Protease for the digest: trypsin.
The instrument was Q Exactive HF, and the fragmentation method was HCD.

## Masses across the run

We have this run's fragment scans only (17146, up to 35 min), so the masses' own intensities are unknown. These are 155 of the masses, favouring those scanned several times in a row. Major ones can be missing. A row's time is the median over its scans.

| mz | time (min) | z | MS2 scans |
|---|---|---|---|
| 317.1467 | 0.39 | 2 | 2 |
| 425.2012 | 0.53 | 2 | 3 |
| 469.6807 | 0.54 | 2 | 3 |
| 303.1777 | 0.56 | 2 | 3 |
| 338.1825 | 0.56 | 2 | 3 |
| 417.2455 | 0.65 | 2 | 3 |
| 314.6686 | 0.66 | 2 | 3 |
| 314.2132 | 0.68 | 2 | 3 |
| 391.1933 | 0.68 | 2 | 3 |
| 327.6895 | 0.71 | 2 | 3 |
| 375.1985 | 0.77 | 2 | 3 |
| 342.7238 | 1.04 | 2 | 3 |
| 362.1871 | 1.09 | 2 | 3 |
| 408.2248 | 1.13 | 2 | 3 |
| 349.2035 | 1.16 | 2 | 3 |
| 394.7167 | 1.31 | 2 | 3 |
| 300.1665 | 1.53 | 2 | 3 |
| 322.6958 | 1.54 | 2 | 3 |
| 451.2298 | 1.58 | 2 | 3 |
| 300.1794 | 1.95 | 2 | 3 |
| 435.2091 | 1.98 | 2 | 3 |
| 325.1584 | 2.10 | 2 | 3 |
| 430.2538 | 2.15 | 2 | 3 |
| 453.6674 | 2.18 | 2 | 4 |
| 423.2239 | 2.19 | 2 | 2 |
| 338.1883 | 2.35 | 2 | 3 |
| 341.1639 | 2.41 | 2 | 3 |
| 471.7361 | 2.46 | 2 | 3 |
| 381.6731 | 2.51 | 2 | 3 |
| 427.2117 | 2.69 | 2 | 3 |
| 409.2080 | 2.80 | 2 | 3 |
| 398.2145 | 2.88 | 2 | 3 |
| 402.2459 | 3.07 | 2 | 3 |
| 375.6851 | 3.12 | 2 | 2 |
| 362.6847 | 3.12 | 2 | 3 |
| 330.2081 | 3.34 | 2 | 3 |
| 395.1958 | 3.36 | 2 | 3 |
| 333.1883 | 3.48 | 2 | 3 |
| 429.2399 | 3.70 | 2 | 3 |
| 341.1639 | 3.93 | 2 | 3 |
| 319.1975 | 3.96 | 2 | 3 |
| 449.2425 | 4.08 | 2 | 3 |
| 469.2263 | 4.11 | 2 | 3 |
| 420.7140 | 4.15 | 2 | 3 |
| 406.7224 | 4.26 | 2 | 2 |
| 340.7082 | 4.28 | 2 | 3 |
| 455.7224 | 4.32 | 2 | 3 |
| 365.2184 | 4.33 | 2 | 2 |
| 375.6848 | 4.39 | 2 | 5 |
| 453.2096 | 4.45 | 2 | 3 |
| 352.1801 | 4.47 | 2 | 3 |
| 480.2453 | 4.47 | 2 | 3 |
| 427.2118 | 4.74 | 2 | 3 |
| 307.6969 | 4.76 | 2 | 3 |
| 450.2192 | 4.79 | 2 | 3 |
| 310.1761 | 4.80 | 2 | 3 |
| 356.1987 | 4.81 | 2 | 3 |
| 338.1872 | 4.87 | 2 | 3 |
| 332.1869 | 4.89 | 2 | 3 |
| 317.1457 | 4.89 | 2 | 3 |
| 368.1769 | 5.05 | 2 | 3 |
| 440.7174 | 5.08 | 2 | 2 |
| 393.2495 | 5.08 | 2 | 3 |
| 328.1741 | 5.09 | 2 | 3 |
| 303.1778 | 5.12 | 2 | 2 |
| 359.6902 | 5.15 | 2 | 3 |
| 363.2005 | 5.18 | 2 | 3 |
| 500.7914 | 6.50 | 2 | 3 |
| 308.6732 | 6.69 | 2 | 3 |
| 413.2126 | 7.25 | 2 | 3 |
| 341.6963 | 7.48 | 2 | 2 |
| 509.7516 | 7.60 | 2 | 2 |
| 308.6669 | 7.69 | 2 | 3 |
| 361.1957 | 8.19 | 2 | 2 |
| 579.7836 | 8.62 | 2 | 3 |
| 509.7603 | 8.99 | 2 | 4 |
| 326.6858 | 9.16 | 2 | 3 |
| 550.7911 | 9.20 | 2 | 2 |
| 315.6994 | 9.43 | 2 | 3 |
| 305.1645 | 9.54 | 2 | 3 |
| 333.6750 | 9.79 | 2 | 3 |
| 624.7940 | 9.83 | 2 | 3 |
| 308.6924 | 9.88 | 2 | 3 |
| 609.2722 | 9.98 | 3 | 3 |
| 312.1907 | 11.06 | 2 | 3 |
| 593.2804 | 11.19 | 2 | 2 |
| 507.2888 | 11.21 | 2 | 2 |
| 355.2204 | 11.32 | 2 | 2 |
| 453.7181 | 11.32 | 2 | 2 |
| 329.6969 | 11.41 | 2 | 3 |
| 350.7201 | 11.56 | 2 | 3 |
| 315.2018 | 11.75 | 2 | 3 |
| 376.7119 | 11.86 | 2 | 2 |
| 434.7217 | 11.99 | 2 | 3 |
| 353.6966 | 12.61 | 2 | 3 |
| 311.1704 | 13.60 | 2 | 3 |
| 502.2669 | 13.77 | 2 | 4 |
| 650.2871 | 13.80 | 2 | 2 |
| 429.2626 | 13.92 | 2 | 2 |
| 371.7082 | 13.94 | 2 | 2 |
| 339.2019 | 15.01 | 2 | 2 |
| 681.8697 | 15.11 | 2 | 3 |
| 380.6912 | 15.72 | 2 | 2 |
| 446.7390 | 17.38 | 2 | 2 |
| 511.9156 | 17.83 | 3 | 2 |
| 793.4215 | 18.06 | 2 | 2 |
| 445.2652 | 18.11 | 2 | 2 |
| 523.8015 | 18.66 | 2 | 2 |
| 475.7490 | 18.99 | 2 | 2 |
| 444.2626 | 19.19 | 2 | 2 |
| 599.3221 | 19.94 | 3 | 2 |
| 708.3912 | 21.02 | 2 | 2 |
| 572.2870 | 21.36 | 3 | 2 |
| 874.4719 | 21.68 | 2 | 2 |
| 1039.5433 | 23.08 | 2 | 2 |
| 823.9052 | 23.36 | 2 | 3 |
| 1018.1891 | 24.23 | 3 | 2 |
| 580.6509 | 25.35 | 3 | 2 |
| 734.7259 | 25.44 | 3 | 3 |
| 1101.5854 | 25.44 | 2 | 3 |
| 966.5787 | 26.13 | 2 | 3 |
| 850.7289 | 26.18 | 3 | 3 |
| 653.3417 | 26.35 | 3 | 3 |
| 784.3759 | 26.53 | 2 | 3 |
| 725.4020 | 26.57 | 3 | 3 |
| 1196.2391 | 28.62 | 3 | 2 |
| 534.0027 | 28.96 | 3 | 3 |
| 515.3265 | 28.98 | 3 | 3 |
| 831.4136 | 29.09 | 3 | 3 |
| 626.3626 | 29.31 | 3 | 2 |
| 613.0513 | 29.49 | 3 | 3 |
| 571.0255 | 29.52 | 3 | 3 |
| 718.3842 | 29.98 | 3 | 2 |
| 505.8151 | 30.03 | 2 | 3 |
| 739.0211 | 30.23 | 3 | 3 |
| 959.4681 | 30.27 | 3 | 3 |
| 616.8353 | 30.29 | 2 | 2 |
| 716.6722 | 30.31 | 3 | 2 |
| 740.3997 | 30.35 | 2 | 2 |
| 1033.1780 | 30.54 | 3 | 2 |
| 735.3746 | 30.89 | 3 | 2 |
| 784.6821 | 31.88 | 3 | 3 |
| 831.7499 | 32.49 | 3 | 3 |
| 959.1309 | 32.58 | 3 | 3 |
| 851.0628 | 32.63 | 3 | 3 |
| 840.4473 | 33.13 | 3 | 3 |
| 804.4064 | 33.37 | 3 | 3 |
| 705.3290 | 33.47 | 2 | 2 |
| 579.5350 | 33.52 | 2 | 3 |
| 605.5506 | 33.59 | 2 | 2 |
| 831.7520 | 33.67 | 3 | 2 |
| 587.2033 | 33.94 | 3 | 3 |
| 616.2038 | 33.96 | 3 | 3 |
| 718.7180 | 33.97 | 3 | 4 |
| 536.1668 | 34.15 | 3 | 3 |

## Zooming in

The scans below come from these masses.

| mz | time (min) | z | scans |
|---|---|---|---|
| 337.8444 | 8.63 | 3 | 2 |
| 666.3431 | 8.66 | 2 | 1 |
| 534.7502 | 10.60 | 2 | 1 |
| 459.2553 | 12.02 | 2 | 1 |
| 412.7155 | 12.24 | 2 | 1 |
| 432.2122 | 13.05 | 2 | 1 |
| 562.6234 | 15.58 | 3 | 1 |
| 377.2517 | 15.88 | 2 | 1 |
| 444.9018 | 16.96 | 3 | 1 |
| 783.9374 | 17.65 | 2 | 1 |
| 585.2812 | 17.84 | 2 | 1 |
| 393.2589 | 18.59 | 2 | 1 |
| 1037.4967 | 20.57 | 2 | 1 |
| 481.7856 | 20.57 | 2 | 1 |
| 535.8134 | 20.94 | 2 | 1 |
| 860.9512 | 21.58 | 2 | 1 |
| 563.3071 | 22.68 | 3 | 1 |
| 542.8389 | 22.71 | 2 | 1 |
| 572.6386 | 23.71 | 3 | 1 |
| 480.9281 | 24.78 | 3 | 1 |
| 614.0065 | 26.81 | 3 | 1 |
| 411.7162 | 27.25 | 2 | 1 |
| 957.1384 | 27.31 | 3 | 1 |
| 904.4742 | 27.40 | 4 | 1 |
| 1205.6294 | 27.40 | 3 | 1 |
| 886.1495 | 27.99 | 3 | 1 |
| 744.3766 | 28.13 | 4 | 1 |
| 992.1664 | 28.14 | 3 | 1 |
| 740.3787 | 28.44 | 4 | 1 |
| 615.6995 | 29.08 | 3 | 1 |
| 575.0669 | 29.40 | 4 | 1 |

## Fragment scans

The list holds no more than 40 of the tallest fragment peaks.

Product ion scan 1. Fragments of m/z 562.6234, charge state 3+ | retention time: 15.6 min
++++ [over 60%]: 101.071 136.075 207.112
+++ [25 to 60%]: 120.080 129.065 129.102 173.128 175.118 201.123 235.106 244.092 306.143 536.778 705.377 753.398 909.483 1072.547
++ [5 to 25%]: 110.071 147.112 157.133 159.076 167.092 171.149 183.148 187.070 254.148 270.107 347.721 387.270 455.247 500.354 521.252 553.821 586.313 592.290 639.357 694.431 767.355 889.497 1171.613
Hits: {"GADATVVYGVNHDVLR": "99%"}
Annotated peaks: {"175.118": "y(1)", "387.270": "y(3)", "639.357": "y(5)", "753.398": "y(6)", "909.483": "y(8)", "455.247": "y(8)^2+", "1072.547": "y(9)", "536.778": "y(9)^2+", "1171.613": "y(10)", "586.313": "y(10)^2+", "129.065": "b(2)", "244.092": "b(3)", "101.071": "a(2)", "159.076": "int AD-CO", "173.128": "int TV-CO", "187.070": "int AD", "201.123": "int TV", "110.071": "imm(H)", "136.075": "imm(Y)"}

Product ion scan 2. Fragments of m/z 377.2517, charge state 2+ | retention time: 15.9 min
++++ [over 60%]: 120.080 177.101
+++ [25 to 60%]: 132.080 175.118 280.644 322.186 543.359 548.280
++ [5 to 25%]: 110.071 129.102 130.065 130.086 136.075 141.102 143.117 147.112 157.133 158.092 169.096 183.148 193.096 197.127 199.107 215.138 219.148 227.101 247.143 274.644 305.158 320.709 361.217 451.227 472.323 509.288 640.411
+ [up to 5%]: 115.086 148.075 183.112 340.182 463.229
Hits: {"LPAALLR": "95%"}
Annotated peaks: {"175.118": "y(1)", "472.323": "y(4)", "543.359": "y(5)", "640.411": "y(6)", "320.709": "y(6)^2+", "158.092": "y(1)-NH3", "183.148": "a(2)"}

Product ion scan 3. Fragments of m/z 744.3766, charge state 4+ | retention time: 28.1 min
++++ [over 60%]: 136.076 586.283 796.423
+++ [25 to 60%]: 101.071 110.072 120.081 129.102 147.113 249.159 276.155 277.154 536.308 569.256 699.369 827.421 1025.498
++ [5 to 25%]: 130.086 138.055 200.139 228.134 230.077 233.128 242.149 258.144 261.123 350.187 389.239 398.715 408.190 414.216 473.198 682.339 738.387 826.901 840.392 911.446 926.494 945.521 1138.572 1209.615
Hits: {"KDDNLLQVAM(+15.99)ELEHIALNDPYFIEK": "99%"}
Annotated peaks: {"147.113": "y(1)", "276.155": "y(2)", "389.239": "y(3)", "536.308": "y(4)", "796.423": "y(6)", "398.715": "y(6)^2+", "911.446": "y(7)", "1025.498": "y(8)", "1138.572": "y(9)", "1209.615": "y(10)", "473.198": "b(4)", "586.283": "b(5)", "699.369": "b(6)", "350.187": "b(6)^2+", "827.421": "b(7)", "414.216": "b(7)^2+", "926.494": "b(8)", "826.901": "b(14)^2+", "129.102": "y(1)-H2O", "130.086": "y(1)-NH3", "258.144": "y(2)-H2O", "569.256": "b(5)-NH3", "682.339": "b(6)-NH3", "200.139": "int NL-CO", "228.134": "int NL", "230.077": "int DN", "233.128": "int PY-CO", "242.149": "int LQ", "261.123": "int PY", "408.190": "int PYF", "101.071": "imm(Q)", "110.072": "imm(H)", "120.081": "imm(F)", "136.076": "imm(Y)"}

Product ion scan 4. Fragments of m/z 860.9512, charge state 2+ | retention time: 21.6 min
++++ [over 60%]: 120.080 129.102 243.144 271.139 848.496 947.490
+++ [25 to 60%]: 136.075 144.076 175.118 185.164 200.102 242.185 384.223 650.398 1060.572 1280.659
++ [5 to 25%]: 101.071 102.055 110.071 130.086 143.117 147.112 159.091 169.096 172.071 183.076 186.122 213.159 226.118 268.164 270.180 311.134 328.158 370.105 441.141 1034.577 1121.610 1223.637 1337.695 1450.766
Hits: {"AQAGIGYLPQEASIFR": "99%"}
Annotated peaks: {"175.118": "y(1)", "947.490": "y(8)", "1060.572": "y(9)", "1223.637": "y(10)", "1280.659": "y(11)", "1450.766": "y(13)", "200.102": "b(2)", "271.139": "b(3)", "328.158": "b(4)", "183.076": "b(2)-NH3", "311.134": "b(4)-NH3", "243.144": "a(3)", "226.118": "int PQ", "101.071": "imm(Q)", "102.055": "imm(E)", "120.080": "imm(F)", "136.075": "imm(Y)"}

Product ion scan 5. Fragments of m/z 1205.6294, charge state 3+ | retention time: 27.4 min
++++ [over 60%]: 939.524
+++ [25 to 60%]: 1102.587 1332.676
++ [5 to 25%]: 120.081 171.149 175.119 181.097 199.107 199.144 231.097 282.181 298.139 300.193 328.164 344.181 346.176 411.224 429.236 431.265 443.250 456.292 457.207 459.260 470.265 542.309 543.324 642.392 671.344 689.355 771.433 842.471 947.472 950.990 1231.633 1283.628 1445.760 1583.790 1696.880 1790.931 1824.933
Hits: {"VVTEIFEEVAESHLIQPTFITEYPAEVSPLAR": "90%"}
Annotated peaks: {"175.119": "y(1)", "456.292": "y(4)", "543.324": "y(5)", "642.392": "y(6)", "771.433": "y(7)", "842.471": "y(8)", "939.524": "y(9)", "470.265": "y(9)^2+", "1102.587": "y(10)", "1231.633": "y(11)", "1332.676": "y(12)", "1445.760": "y(13)", "1790.931": "y(16)", "199.144": "b(2)", "300.193": "b(3)", "429.236": "b(4)", "947.472": "b(8)", "1583.790": "b(14)", "1696.880": "b(15)", "1824.933": "b(16)", "950.990": "y(17)-H2O^2+", "282.181": "b(3)-H2O", "411.224": "b(4)-H2O", "171.149": "a(2)", "181.097": "int PT-H2O", "199.107": "int PT", "231.097": "int TE", "298.139": "int PAE", "328.164": "int PTF-H2O", "344.181": "int TEI", "346.176": "int PTF", "443.250": "int VTEI", "459.260": "int PTFI", "120.081": "imm(F)"}

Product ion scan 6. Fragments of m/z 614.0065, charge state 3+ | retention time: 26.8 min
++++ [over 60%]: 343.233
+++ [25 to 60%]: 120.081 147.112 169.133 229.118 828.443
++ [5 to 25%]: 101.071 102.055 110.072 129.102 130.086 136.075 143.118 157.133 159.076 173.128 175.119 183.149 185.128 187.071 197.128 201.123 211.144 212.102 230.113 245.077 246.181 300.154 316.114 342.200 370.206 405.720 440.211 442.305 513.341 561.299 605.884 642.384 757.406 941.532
Hits: {"LDIASAVSAALADEAVPVK": "99%"}
Annotated peaks: {"147.112": "y(1)", "246.181": "y(2)", "343.233": "y(3)", "442.305": "y(4)", "513.341": "y(5)", "642.384": "y(6)", "941.532": "y(9)", "229.118": "b(2)", "342.200": "b(3)", "757.406": "b(8)", "828.443": "b(9)", "129.102": "y(1)-H2O", "130.086": "y(1)-NH3", "370.206": "y(7)-H2O^2+", "405.720": "y(8)-H2O^2+", "201.123": "a(2)", "157.133": "int IA-CO", "159.076": "int AS", "169.133": "int VP-CO", "185.128": "int IA", "187.071": "int AD", "197.128": "int VP", "212.102": "int ASA-H2O", "230.113": "int ASA", "245.077": "int DE", "300.154": "int DIA", "316.114": "int ADE", "102.055": "imm(E)"}

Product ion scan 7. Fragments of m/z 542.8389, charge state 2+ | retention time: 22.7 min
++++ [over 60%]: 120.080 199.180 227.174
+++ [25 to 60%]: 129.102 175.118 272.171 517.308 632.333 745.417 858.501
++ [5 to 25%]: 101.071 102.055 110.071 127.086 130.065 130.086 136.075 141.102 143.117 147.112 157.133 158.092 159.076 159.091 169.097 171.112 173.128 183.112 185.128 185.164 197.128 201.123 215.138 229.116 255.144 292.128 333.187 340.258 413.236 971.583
Hits: {"LLLIDALGTR": "99%"}
Annotated peaks: {"175.118": "y(1)", "333.187": "y(3)", "517.308": "y(5)", "632.333": "y(6)", "745.417": "y(7)", "858.501": "y(8)", "971.583": "y(9)", "227.174": "b(2)", "340.258": "b(3)", "158.092": "y(1)-NH3", "199.180": "a(2)", "143.117": "int LG-CO", "157.133": "int AL-CO", "159.076": "int GT", "171.112": "int LG", "185.128": "int AL", "201.123": "int ID-CO", "229.116": "int ID", "413.236": "int LIDA"}

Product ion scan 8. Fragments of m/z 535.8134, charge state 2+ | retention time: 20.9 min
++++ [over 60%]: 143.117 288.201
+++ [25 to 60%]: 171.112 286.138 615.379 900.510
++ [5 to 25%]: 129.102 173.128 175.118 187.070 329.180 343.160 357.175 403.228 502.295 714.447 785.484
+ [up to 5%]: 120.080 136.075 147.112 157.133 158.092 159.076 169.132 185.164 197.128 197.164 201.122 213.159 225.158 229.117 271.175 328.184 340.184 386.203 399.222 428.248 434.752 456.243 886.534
Hits: {"GIDAVLVDIR": "99%"}
Annotated peaks: {"175.118": "y(1)", "288.201": "y(2)", "403.228": "y(3)", "502.295": "y(4)", "615.379": "y(5)", "714.447": "y(6)", "785.484": "y(7)", "900.510": "y(8)", "171.112": "b(2)", "286.138": "b(3)", "357.175": "b(4)", "456.243": "b(5)", "158.092": "y(1)-NH3", "271.175": "y(2)-NH3", "386.203": "y(3)-NH3", "143.117": "a(2)", "329.180": "a(4)", "428.248": "a(5)", "159.076": "int DA-CO", "185.164": "int VL-CO", "187.070": "int DA", "201.122": "int ID-CO", "213.159": "int VL", "229.117": "int ID", "328.184": "int LVD", "399.222": "int IDAV"}

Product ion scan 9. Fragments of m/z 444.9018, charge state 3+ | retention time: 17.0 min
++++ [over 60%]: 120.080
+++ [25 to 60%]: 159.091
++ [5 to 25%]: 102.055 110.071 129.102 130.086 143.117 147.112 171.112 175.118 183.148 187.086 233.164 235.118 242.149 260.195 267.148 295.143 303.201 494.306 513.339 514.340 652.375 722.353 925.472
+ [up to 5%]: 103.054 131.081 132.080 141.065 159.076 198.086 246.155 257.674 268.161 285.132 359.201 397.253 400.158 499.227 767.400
Hits: {"FFLGTDSAPHLK": "99%"}
Annotated peaks: {"147.112": "y(1)", "260.195": "y(2)", "397.253": "y(3)", "494.306": "y(4)", "652.375": "y(6)", "767.400": "y(7)", "925.472": "y(9)", "295.143": "b(2)", "129.102": "y(1)-H2O", "130.086": "y(1)-NH3", "267.148": "a(2)", "131.081": "int GT-CO", "141.065": "int GT-H2O", "143.117": "int LG-CO", "159.076": "int GT", "171.112": "int LG", "235.118": "int PH", "110.071": "imm(H)", "120.080": "imm(F)"}

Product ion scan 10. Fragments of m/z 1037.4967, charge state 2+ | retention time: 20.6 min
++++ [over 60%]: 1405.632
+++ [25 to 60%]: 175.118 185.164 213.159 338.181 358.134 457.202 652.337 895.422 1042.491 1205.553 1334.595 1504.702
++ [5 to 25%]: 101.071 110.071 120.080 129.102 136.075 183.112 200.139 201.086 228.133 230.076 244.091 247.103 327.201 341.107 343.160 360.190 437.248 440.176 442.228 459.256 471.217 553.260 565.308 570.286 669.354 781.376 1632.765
Hits: {"VINDQVAEYFNESQVYR": "99%"}
Annotated peaks: {"175.118": "y(1)", "338.181": "y(2)", "437.248": "y(3)", "565.308": "y(4)", "652.337": "y(5)", "781.376": "y(6)", "895.422": "y(7)", "1042.491": "y(8)", "1205.553": "y(9)", "1334.595": "y(10)", "1405.632": "y(11)", "1504.702": "y(12)", "1632.765": "y(13)", "213.159": "b(2)", "327.201": "b(3)", "442.228": "b(4)", "570.286": "b(5)", "669.354": "b(6)", "553.260": "b(5)-NH3", "185.164": "a(2)", "200.139": "int IN-CO", "201.086": "int AE", "228.133": "int IN", "230.076": "int ND", "244.091": "int DQ", "343.160": "int IND", "358.134": "int NDQ", "457.202": "int NDQV", "471.217": "int INDQ", "101.071": "imm(Q)", "120.080": "imm(F)", "136.075": "imm(Y)"}

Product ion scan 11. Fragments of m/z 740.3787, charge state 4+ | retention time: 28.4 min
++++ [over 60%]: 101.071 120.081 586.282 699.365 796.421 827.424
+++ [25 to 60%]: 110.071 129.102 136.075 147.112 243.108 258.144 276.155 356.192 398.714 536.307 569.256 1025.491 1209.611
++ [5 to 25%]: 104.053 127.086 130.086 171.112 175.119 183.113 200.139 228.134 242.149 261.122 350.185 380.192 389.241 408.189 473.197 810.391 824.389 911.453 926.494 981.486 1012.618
Relative to scan 3, this peptide measures about 15.99 Da lighter. Shared peaks include scan 3's y(2), y(3), y(4), y(6), y(6)^2+, y(7), y(8) and y(10).
Hits: {"KDDNLLQVAMELEHIALNDPYFIEK": "99%"}
Annotated peaks: {"147.112": "y(1)", "276.155": "y(2)", "389.241": "y(3)", "536.307": "y(4)", "796.421": "y(6)", "398.714": "y(6)^2+", "911.453": "y(7)", "1025.491": "y(8)", "1209.611": "y(10)", "981.486": "y(16)^2+", "473.197": "b(4)", "586.282": "b(5)", "699.365": "b(6)", "350.185": "b(6)^2+", "827.424": "b(7)", "926.494": "b(8)", "129.102": "y(1)-H2O", "130.086": "y(1)-NH3", "258.144": "y(2)-H2O", "569.256": "b(5)-NH3", "810.391": "b(7)-NH3", "171.112": "int VA", "200.139": "int NL-CO", "228.134": "int NL", "242.149": "int LQ", "261.122": "int PY", "380.192": "int LEH", "408.189": "int PYF", "101.071": "imm(Q)", "104.053": "imm(M)", "110.071": "imm(H)", "120.081": "imm(F)", "136.075": "imm(Y)"}

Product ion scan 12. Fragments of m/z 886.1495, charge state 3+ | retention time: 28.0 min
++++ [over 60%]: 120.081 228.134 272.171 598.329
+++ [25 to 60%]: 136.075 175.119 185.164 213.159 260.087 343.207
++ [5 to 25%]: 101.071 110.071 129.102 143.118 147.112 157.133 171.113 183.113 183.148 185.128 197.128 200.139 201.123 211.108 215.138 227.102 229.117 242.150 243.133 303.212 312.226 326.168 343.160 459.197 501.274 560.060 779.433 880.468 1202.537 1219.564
Hits: {"LVVLSASAGVTNLLVALAEGC(+57.02)EADKR": "60%"}
Annotated peaks: {"175.119": "y(1)", "303.212": "y(2)", "1219.564": "y(11)", "213.159": "b(2)", "312.226": "b(3)", "1202.537": "y(11)-NH3", "185.164": "a(2)", "228.134": "int AGV"}

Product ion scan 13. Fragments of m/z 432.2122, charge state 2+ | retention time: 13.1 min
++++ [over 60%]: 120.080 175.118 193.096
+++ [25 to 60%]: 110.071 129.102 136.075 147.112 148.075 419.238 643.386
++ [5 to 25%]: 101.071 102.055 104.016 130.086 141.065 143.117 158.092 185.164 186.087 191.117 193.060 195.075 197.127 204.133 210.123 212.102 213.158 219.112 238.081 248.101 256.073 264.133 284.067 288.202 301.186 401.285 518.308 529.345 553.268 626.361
Hits: {"QGGQSTTGK": "45%"}
Annotated peaks: {"147.112": "y(1)", "204.133": "y(2)", "186.087": "b(2)", "129.102": "y(1)-H2O", "130.086": "y(1)-NH3", "101.071": "a(1)", "158.092": "a(2)"}

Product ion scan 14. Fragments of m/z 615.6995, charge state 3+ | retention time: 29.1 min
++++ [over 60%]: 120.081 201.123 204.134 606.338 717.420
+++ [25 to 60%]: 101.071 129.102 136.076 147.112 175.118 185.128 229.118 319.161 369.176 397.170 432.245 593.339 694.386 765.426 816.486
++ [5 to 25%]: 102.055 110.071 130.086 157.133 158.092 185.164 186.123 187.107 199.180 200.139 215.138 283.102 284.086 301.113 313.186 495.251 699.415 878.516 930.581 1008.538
Hits: {"IAQLTLIDVLATGFTLR": "90%"}
Annotated peaks: {"175.118": "y(1)", "593.339": "y(5)", "694.386": "y(6)", "765.426": "y(7)", "185.128": "b(2)", "313.186": "b(3)", "158.092": "y(1)-NH3", "186.123": "y(3)-H2O^2+", "157.133": "a(2)", "101.071": "imm(Q)", "120.081": "imm(F)"}

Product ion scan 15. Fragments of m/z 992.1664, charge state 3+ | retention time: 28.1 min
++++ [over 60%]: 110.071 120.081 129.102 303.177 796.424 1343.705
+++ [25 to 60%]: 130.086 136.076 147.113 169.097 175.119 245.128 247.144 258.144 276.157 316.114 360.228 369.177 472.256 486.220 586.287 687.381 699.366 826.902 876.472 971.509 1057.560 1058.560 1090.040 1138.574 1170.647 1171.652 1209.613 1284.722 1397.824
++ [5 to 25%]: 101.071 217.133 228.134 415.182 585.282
The same neutral mass as scan 3, in a different charge state and at about the same time. Shared peaks include that scan's b(5), b(6), b(14)^2+, y(1), y(2), y(6), y(9) and y(10).
Hits: {"KDDNLLQVAM(+15.99)ELEHIALNDPYFIEK": "90%"}
Annotated peaks: {"147.113": "y(1)", "276.157": "y(2)", "796.424": "y(6)", "1138.574": "y(9)", "1209.613": "y(10)", "586.287": "b(5)", "699.366": "b(6)", "826.902": "b(14)^2+", "1090.040": "b(19)^2+", "129.102": "y(1)-H2O", "130.086": "y(1)-NH3", "258.144": "y(2)-H2O", "228.134": "int NL", "101.071": "imm(Q)", "110.071": "imm(H)", "120.081": "imm(F)", "136.076": "imm(Y)"}

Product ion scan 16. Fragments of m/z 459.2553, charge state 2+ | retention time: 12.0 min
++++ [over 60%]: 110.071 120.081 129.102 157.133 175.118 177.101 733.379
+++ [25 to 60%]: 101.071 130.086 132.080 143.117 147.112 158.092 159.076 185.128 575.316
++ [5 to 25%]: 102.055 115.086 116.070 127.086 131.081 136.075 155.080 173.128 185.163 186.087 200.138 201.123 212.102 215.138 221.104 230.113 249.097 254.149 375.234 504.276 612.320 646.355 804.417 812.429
Hits: {"ALSAGNGVTK": "85%"}
Annotated peaks: {"147.112": "y(1)", "575.316": "y(6)", "646.355": "y(7)", "733.379": "y(8)", "185.128": "b(2)", "129.102": "y(1)-H2O", "130.086": "y(1)-NH3", "254.149": "b(3)-H2O", "157.133": "a(2)"}

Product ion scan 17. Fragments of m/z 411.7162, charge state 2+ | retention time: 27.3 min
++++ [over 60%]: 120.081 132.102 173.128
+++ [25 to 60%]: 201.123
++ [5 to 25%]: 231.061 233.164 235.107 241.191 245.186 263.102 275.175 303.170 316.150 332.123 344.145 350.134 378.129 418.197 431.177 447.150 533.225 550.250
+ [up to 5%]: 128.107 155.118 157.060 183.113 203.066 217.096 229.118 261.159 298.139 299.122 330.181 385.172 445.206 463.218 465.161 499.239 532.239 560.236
Hits: {"SLDDFLL": "95%"}
Annotated peaks: {"132.102": "y(1)", "245.186": "y(2)", "201.123": "b(2)", "316.150": "b(3)", "431.177": "b(4)", "183.113": "b(2)-H2O", "298.139": "b(3)-H2O", "560.236": "b(5)-H2O", "173.128": "a(2)", "203.066": "int DD-CO", "229.118": "int LD", "231.061": "int DD", "233.164": "int FL-CO", "235.107": "int DF-CO", "261.159": "int FL", "263.102": "int DF", "344.145": "int LDD", "378.129": "int DDF", "120.081": "imm(F)"}

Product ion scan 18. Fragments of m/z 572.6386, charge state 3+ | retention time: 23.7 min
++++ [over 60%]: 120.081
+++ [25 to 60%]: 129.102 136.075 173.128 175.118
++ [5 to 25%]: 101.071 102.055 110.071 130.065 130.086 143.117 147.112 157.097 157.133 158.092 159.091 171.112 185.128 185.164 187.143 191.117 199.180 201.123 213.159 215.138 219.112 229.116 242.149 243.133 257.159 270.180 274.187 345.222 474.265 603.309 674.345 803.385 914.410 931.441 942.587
Hits: {"GVIVAMTLQEAEEAVR": "99%"}
Annotated peaks: {"175.118": "y(1)", "274.187": "y(2)", "345.222": "y(3)", "474.265": "y(4)", "603.309": "y(5)", "674.345": "y(6)", "803.385": "y(7)", "931.441": "y(8)", "157.097": "b(2)", "270.180": "b(3)", "158.092": "y(1)-NH3", "257.159": "y(2)-NH3", "914.410": "y(8)-NH3", "129.102": "a(2)", "101.071": "imm(Q)", "102.055": "imm(E)"}

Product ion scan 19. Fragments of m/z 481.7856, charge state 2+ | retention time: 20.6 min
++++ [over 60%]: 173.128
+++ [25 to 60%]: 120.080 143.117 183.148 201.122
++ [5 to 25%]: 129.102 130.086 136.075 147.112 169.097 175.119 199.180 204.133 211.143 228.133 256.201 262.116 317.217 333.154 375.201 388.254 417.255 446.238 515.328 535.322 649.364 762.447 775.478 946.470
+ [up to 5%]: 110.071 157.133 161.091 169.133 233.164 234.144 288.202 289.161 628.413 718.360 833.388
Hits: {"SLINFAIGK": "99%"}
Annotated peaks: {"147.112": "y(1)", "204.133": "y(2)", "317.217": "y(3)", "388.254": "y(4)", "535.322": "y(5)", "649.364": "y(6)", "762.447": "y(7)", "201.122": "b(2)", "129.102": "y(1)-H2O", "130.086": "y(1)-NH3", "173.128": "a(2)", "228.133": "int IN", "262.116": "int NF", "333.154": "int NFA", "375.201": "int INF", "446.238": "int INFA", "120.080": "imm(F)"}

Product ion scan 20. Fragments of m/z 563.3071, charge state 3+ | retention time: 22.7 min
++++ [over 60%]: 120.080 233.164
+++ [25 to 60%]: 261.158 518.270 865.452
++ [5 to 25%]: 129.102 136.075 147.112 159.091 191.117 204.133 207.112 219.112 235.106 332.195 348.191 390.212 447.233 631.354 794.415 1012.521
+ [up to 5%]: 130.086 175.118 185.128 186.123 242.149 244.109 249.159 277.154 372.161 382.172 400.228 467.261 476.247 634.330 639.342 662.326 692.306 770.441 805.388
Hits: {"KGADALTLLLDDDSLK": "90%"}
Annotated peaks: {"147.112": "y(1)", "692.306": "y(6)", "805.388": "y(7)", "186.123": "b(2)", "770.441": "b(8)", "129.102": "y(1)-H2O", "130.086": "y(1)-NH3", "120.080": "b(3)-H2O^2+", "639.342": "b(7)-H2O"}

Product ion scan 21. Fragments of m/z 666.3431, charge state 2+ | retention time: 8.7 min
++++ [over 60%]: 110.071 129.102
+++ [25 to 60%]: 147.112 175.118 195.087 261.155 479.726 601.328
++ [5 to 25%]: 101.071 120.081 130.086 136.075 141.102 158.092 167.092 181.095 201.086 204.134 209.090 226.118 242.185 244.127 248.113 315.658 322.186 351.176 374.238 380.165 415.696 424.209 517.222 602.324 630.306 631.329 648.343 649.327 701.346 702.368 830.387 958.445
Hits: {"HGANHLAEQLNK": "99%"}
Annotated peaks: {"147.112": "y(1)", "261.155": "y(2)", "374.238": "y(3)", "702.368": "y(6)", "195.087": "b(2)", "380.165": "b(4)", "517.222": "b(5)", "630.306": "b(6)", "315.658": "b(6)^2+", "701.346": "b(7)", "351.176": "b(7)^2+", "830.387": "b(8)", "415.696": "b(8)^2+", "958.445": "b(9)", "479.726": "b(9)^2+", "129.102": "y(1)-H2O", "130.086": "y(1)-NH3", "244.127": "y(2)-NH3", "248.113": "b(3)-H2O", "167.092": "a(2)", "201.086": "int AE", "322.186": "int HLA", "101.071": "imm(Q)", "110.071": "imm(H)"}

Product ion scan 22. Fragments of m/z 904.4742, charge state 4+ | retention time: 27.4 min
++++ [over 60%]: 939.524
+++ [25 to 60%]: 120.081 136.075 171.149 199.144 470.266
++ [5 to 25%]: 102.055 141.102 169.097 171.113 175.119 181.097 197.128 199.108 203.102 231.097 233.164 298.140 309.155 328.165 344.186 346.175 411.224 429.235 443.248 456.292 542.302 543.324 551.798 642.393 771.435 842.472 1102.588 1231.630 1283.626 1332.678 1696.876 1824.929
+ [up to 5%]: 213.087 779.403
The same neutral mass as scan 5, at another charge and at about the same time. The peaks in common include scan 5's y(6), y(7), y(8), y(9), y(9)^2+, y(10), y(11) and y(12).
Hits: {"VVTEIFEEVAESHLIQPTFITEYPAEVSPLAR": "90%"}
Annotated peaks: {"175.119": "y(1)", "456.292": "y(4)", "543.324": "y(5)", "642.393": "y(6)", "771.435": "y(7)", "842.472": "y(8)", "939.524": "y(9)", "470.266": "y(9)^2+", "1102.588": "y(10)", "551.798": "y(10)^2+", "1231.630": "y(11)", "1332.678": "y(12)", "199.144": "b(2)", "429.235": "b(4)", "1696.876": "b(15)", "1824.929": "b(16)", "411.224": "b(4)-H2O", "171.149": "a(2)", "141.102": "int PA-CO", "169.097": "int PA", "171.113": "int VA", "181.097": "int PT-H2O", "199.108": "int PT", "203.102": "int TE-CO", "213.087": "int TE-H2O", "231.097": "int TE", "298.140": "int PAE", "328.165": "int PTF-H2O", "346.175": "int PTF", "443.248": "int VTEI", "102.055": "imm(E)", "120.081": "imm(F)", "136.075": "imm(Y)"}

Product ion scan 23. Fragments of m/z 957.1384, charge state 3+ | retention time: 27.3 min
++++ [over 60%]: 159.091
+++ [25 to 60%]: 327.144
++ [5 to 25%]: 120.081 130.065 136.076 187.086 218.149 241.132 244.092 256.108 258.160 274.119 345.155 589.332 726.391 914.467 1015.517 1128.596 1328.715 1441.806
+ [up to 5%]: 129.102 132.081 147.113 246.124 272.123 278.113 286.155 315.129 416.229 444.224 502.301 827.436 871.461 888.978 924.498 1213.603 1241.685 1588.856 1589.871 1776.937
Hits: {"ASWVGDYNEASTFLSLLTSTHSGNIAK": "99%"}
Annotated peaks: {"147.113": "y(1)", "218.149": "y(2)", "502.301": "y(5)", "589.332": "y(6)", "726.391": "y(7)", "827.436": "y(8)", "914.467": "y(9)", "1015.517": "y(10)", "1128.596": "y(11)", "1241.685": "y(12)", "1328.715": "y(13)", "1441.806": "y(14)", "1588.856": "y(15)", "1776.937": "y(17)", "888.978": "y(17)^2+", "924.498": "y(18)^2+", "1213.603": "y(23)^2+", "345.155": "b(3)", "444.224": "b(4)", "129.102": "y(1)-H2O", "327.144": "b(3)-H2O", "416.229": "a(4)", "244.092": "int NE", "246.124": "int SW-CO", "256.108": "int SW-H2O", "258.160": "int WV-CO", "272.123": "int VGD", "274.119": "int SW", "278.113": "int YN", "286.155": "int WV", "315.129": "int NEA", "120.081": "imm(F)", "136.076": "imm(Y)", "159.091": "imm(W)", "1589.871": "y(15) isotope"}

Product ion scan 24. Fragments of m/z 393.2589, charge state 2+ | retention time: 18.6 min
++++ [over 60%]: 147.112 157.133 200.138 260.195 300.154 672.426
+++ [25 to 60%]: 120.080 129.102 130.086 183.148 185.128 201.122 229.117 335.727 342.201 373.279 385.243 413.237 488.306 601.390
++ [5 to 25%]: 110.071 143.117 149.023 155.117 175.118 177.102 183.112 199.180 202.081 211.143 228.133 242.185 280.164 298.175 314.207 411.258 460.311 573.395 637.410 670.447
Hits: {"IAIDILK": "50%", "LALDLLK": "50%"}
Leucine and isoleucine cannot be told apart here.
Annotated peaks under the best match: {"147.112": "y(1)", "260.195": "y(2)", "373.279": "y(3)", "488.306": "y(4)", "601.390": "y(5)", "672.426": "y(6)", "185.128": "b(2)", "413.237": "b(4)", "129.102": "y(1)-H2O", "130.086": "y(1)-NH3", "242.185": "y(2)-H2O", "157.133": "a(2)", "385.243": "a(4)", "201.122": "int ID-CO", "229.117": "int ID", "300.154": "int AID", "342.201": "int IDI"}

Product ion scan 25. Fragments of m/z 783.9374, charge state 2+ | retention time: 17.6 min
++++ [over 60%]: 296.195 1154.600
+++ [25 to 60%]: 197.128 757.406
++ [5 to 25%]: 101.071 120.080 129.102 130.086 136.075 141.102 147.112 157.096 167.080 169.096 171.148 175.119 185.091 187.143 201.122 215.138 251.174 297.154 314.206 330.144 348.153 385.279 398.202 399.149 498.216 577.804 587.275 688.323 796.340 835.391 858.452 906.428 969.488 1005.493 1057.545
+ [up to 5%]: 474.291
Hits: {"LTVVPAQTPADDVLK": "99%"}
Annotated peaks: {"147.112": "y(1)", "474.291": "y(4)", "757.406": "y(7)", "858.452": "y(8)", "1057.545": "y(10)", "1154.600": "y(11)", "577.804": "y(11)^2+", "215.138": "b(2)", "314.206": "b(3)", "129.102": "y(1)-H2O", "130.086": "y(1)-NH3", "969.488": "y(9)-NH3", "197.128": "b(2)-H2O", "296.195": "b(3)-H2O", "187.143": "a(2)", "141.102": "int PA-CO", "169.096": "int PA", "201.122": "int TV", "297.154": "int PAQ", "398.202": "int PAQT", "399.149": "int PADD", "498.216": "int PADDV", "101.071": "imm(Q)"}

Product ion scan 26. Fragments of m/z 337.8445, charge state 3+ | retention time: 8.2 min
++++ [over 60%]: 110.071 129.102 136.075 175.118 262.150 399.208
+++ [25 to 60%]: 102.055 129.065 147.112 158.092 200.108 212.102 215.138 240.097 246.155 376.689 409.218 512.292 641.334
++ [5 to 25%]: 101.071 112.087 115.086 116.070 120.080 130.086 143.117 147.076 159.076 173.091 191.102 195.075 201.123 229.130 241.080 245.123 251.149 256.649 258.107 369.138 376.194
Hits: {"LEQELHSR": "99%"}
Annotated peaks: {"175.118": "y(1)", "262.150": "y(2)", "399.208": "y(3)", "200.108": "y(3)^2+", "512.292": "y(4)", "256.649": "y(4)^2+", "641.334": "y(5)", "158.092": "y(1)-NH3", "245.123": "y(2)-NH3", "191.102": "y(3)-H2O^2+", "376.194": "y(6)-H2O^2+", "376.689": "y(6)-NH3^2+", "215.138": "a(2)", "240.097": "int EQ-H2O", "251.149": "int LH", "258.107": "int EQ", "101.071": "imm(Q)", "102.055": "imm(E)", "110.071": "imm(H)", "112.087": "imm(R-NH3)"}

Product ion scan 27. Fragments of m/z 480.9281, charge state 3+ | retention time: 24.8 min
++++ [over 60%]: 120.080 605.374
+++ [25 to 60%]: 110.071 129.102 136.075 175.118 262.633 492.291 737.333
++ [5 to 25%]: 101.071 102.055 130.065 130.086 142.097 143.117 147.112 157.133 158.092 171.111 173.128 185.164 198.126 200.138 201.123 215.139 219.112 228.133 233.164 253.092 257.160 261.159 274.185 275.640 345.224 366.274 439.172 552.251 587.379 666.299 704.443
Hits: {"HDWLNAVLFAVR": "99%"}
Annotated peaks: {"175.118": "y(1)", "274.185": "y(2)", "345.224": "y(3)", "492.291": "y(4)", "605.374": "y(5)", "704.443": "y(6)", "253.092": "b(2)", "439.172": "b(3)", "552.251": "b(4)", "666.299": "b(5)", "737.333": "b(6)", "158.092": "y(1)-NH3", "257.160": "y(2)-NH3", "143.117": "int AV-CO", "171.111": "int AV", "200.138": "int LN-CO", "219.112": "int FA", "228.133": "int LN", "233.164": "int LF-CO", "261.159": "int LF", "110.071": "imm(H)", "120.080": "imm(F)"}

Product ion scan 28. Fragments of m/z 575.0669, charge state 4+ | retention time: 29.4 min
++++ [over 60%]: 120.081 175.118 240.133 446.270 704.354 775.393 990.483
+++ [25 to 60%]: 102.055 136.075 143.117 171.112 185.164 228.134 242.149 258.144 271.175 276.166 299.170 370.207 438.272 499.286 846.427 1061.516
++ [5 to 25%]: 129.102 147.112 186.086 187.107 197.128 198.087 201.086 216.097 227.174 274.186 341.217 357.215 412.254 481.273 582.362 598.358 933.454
Hits: {"GSIVAAVIGAVAGGLAGSAAEEGLTR": "99%"}
Annotated peaks: {"175.118": "y(1)", "276.166": "y(2)", "446.270": "y(4)", "704.354": "y(6)", "775.393": "y(7)", "846.427": "y(8)", "933.454": "y(9)", "990.483": "y(10)", "1061.516": "y(11)", "258.144": "b(3)", "357.215": "b(4)", "499.286": "b(6)", "598.358": "b(7)", "240.133": "b(3)-H2O", "481.273": "b(6)-H2O", "143.117": "int VA-CO", "171.112": "int VA", "186.086": "int AGG", "198.087": "int AGS-H2O", "201.086": "int AE", "216.097": "int AGS", "228.134": "int GAV", "242.149": "int VAA", "299.170": "int GAVA", "341.217": "int VAAV", "102.055": "imm(E)"}

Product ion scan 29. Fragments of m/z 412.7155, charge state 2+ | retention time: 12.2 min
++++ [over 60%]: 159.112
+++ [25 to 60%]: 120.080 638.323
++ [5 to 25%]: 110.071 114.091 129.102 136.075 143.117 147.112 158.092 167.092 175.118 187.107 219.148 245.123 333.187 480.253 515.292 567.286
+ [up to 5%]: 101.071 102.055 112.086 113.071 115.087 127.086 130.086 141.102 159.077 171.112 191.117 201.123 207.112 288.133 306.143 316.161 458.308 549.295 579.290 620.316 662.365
Hits: {"SVASFASR": "99%"}
Annotated peaks: {"175.118": "y(1)", "333.187": "y(3)", "480.253": "y(4)", "567.286": "y(5)", "638.323": "y(6)", "187.107": "b(2)", "158.092": "y(1)-NH3", "245.123": "y(2)-NH3", "316.161": "y(3)-NH3", "620.316": "y(6)-H2O", "159.112": "a(2)", "143.117": "int VA-CO", "159.077": "int AS", "171.112": "int VA", "288.133": "int ASF-H2O", "306.143": "int ASF", "112.086": "imm(R-NH3)", "120.080": "imm(F)"}

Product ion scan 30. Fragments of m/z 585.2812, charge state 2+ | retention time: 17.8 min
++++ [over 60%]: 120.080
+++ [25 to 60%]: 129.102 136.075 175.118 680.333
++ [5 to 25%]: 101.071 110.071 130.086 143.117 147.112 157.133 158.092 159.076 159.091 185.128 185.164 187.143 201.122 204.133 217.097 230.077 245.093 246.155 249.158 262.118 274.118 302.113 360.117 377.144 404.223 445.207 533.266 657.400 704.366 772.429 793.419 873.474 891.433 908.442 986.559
Hits: {"FNDLFESAAR": "99%"}
Annotated peaks: {"175.118": "y(1)", "246.155": "y(2)", "404.223": "y(4)", "533.266": "y(5)", "680.333": "y(6)", "793.419": "y(7)", "908.442": "y(8)", "262.118": "b(2)", "377.144": "b(3)", "158.092": "y(1)-NH3", "245.093": "b(2)-NH3", "360.117": "b(3)-NH3", "159.076": "int SA", "230.077": "int ND", "120.080": "imm(F)"}
Likely interfering peptide: IALTDNALIAR [z=2] - b(2) 185.128, y(6) 657.400, y(7) 772.429, y(8) 873.474, y(9) 986.559

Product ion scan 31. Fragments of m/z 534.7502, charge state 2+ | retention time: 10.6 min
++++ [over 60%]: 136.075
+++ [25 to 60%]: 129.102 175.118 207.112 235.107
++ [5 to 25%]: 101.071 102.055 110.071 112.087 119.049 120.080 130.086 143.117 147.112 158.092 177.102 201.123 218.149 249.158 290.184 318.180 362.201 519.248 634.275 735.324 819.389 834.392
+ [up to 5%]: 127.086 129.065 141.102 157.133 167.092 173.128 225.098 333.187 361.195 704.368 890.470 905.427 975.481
Hits: {"YAVTDGESAR": "99%"}
Annotated peaks: {"175.118": "y(1)", "333.187": "y(3)", "519.248": "y(5)", "634.275": "y(6)", "735.324": "y(7)", "834.392": "y(8)", "905.427": "y(9)", "235.107": "b(2)", "158.092": "y(1)-NH3", "207.112": "a(2)", "173.128": "int VT-CO", "201.123": "int VT", "102.055": "imm(E)", "112.087": "imm(R-NH3)", "136.075": "imm(Y)"}

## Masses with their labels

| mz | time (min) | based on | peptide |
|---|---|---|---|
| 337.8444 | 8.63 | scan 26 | LEQELHSR |
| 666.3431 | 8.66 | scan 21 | HGANHLAEQLNK |
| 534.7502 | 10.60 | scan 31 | YAVTDGESAR |
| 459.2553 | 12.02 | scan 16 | ALSAGNGVTK |
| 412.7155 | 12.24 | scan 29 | SVASFASR |
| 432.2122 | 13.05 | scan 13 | QGGQSTTGK (only a guess) |
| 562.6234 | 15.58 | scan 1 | GADATVVYGVNHDVLR |
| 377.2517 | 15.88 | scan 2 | LPAALLR |
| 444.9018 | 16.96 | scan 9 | FFLGTDSAPHLK |
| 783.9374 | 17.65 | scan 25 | LTVVPAQTPADDVLK |
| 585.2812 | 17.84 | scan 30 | FNDLFESAAR |
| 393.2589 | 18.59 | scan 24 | IAIDILK (I or L uncertain) |
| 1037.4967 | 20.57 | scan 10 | VINDQVAEYFNESQVYR |
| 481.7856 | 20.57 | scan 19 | SLINFAIGK |
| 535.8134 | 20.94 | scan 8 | GIDAVLVDIR |
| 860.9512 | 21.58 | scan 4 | AQAGIGYLPQEASIFR |
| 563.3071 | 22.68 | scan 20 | KGADALTLLLDDDSLK |
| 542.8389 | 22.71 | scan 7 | LLLIDALGTR |
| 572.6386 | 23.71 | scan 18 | GVIVAMTLQEAEEAVR |
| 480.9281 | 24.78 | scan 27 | HDWLNAVLFAVR |
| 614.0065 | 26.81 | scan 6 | LDIASAVSAALADEAVPVK |
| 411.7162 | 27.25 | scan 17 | SLDDFLL |
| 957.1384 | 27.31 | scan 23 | ASWVGDYNEASTFLSLLTSTHSGNIAK |
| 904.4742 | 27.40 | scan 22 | VVTEIFEEVAESHLIQPTFITEYPAEVSPLAR |
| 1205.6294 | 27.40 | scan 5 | VVTEIFEEVAESHLIQPTFITEYPAEVSPLAR |
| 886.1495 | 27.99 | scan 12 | LVVLSASAGVTNLLVALAEGC(+57.02)EADKR (uncertain) |
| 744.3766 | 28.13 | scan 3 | KDDNLLQVAM(+15.99)ELEHIALNDPYFIEK |
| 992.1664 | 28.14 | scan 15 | KDDNLLQVAM(+15.99)ELEHIALNDPYFIEK |
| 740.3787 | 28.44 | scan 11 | KDDNLLQVAMELEHIALNDPYFIEK |
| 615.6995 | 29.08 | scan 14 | IAQLTLIDVLATGFTLR |
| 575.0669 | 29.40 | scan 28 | GSIVAAVIGAVAGGLAGSAAEEGLTR |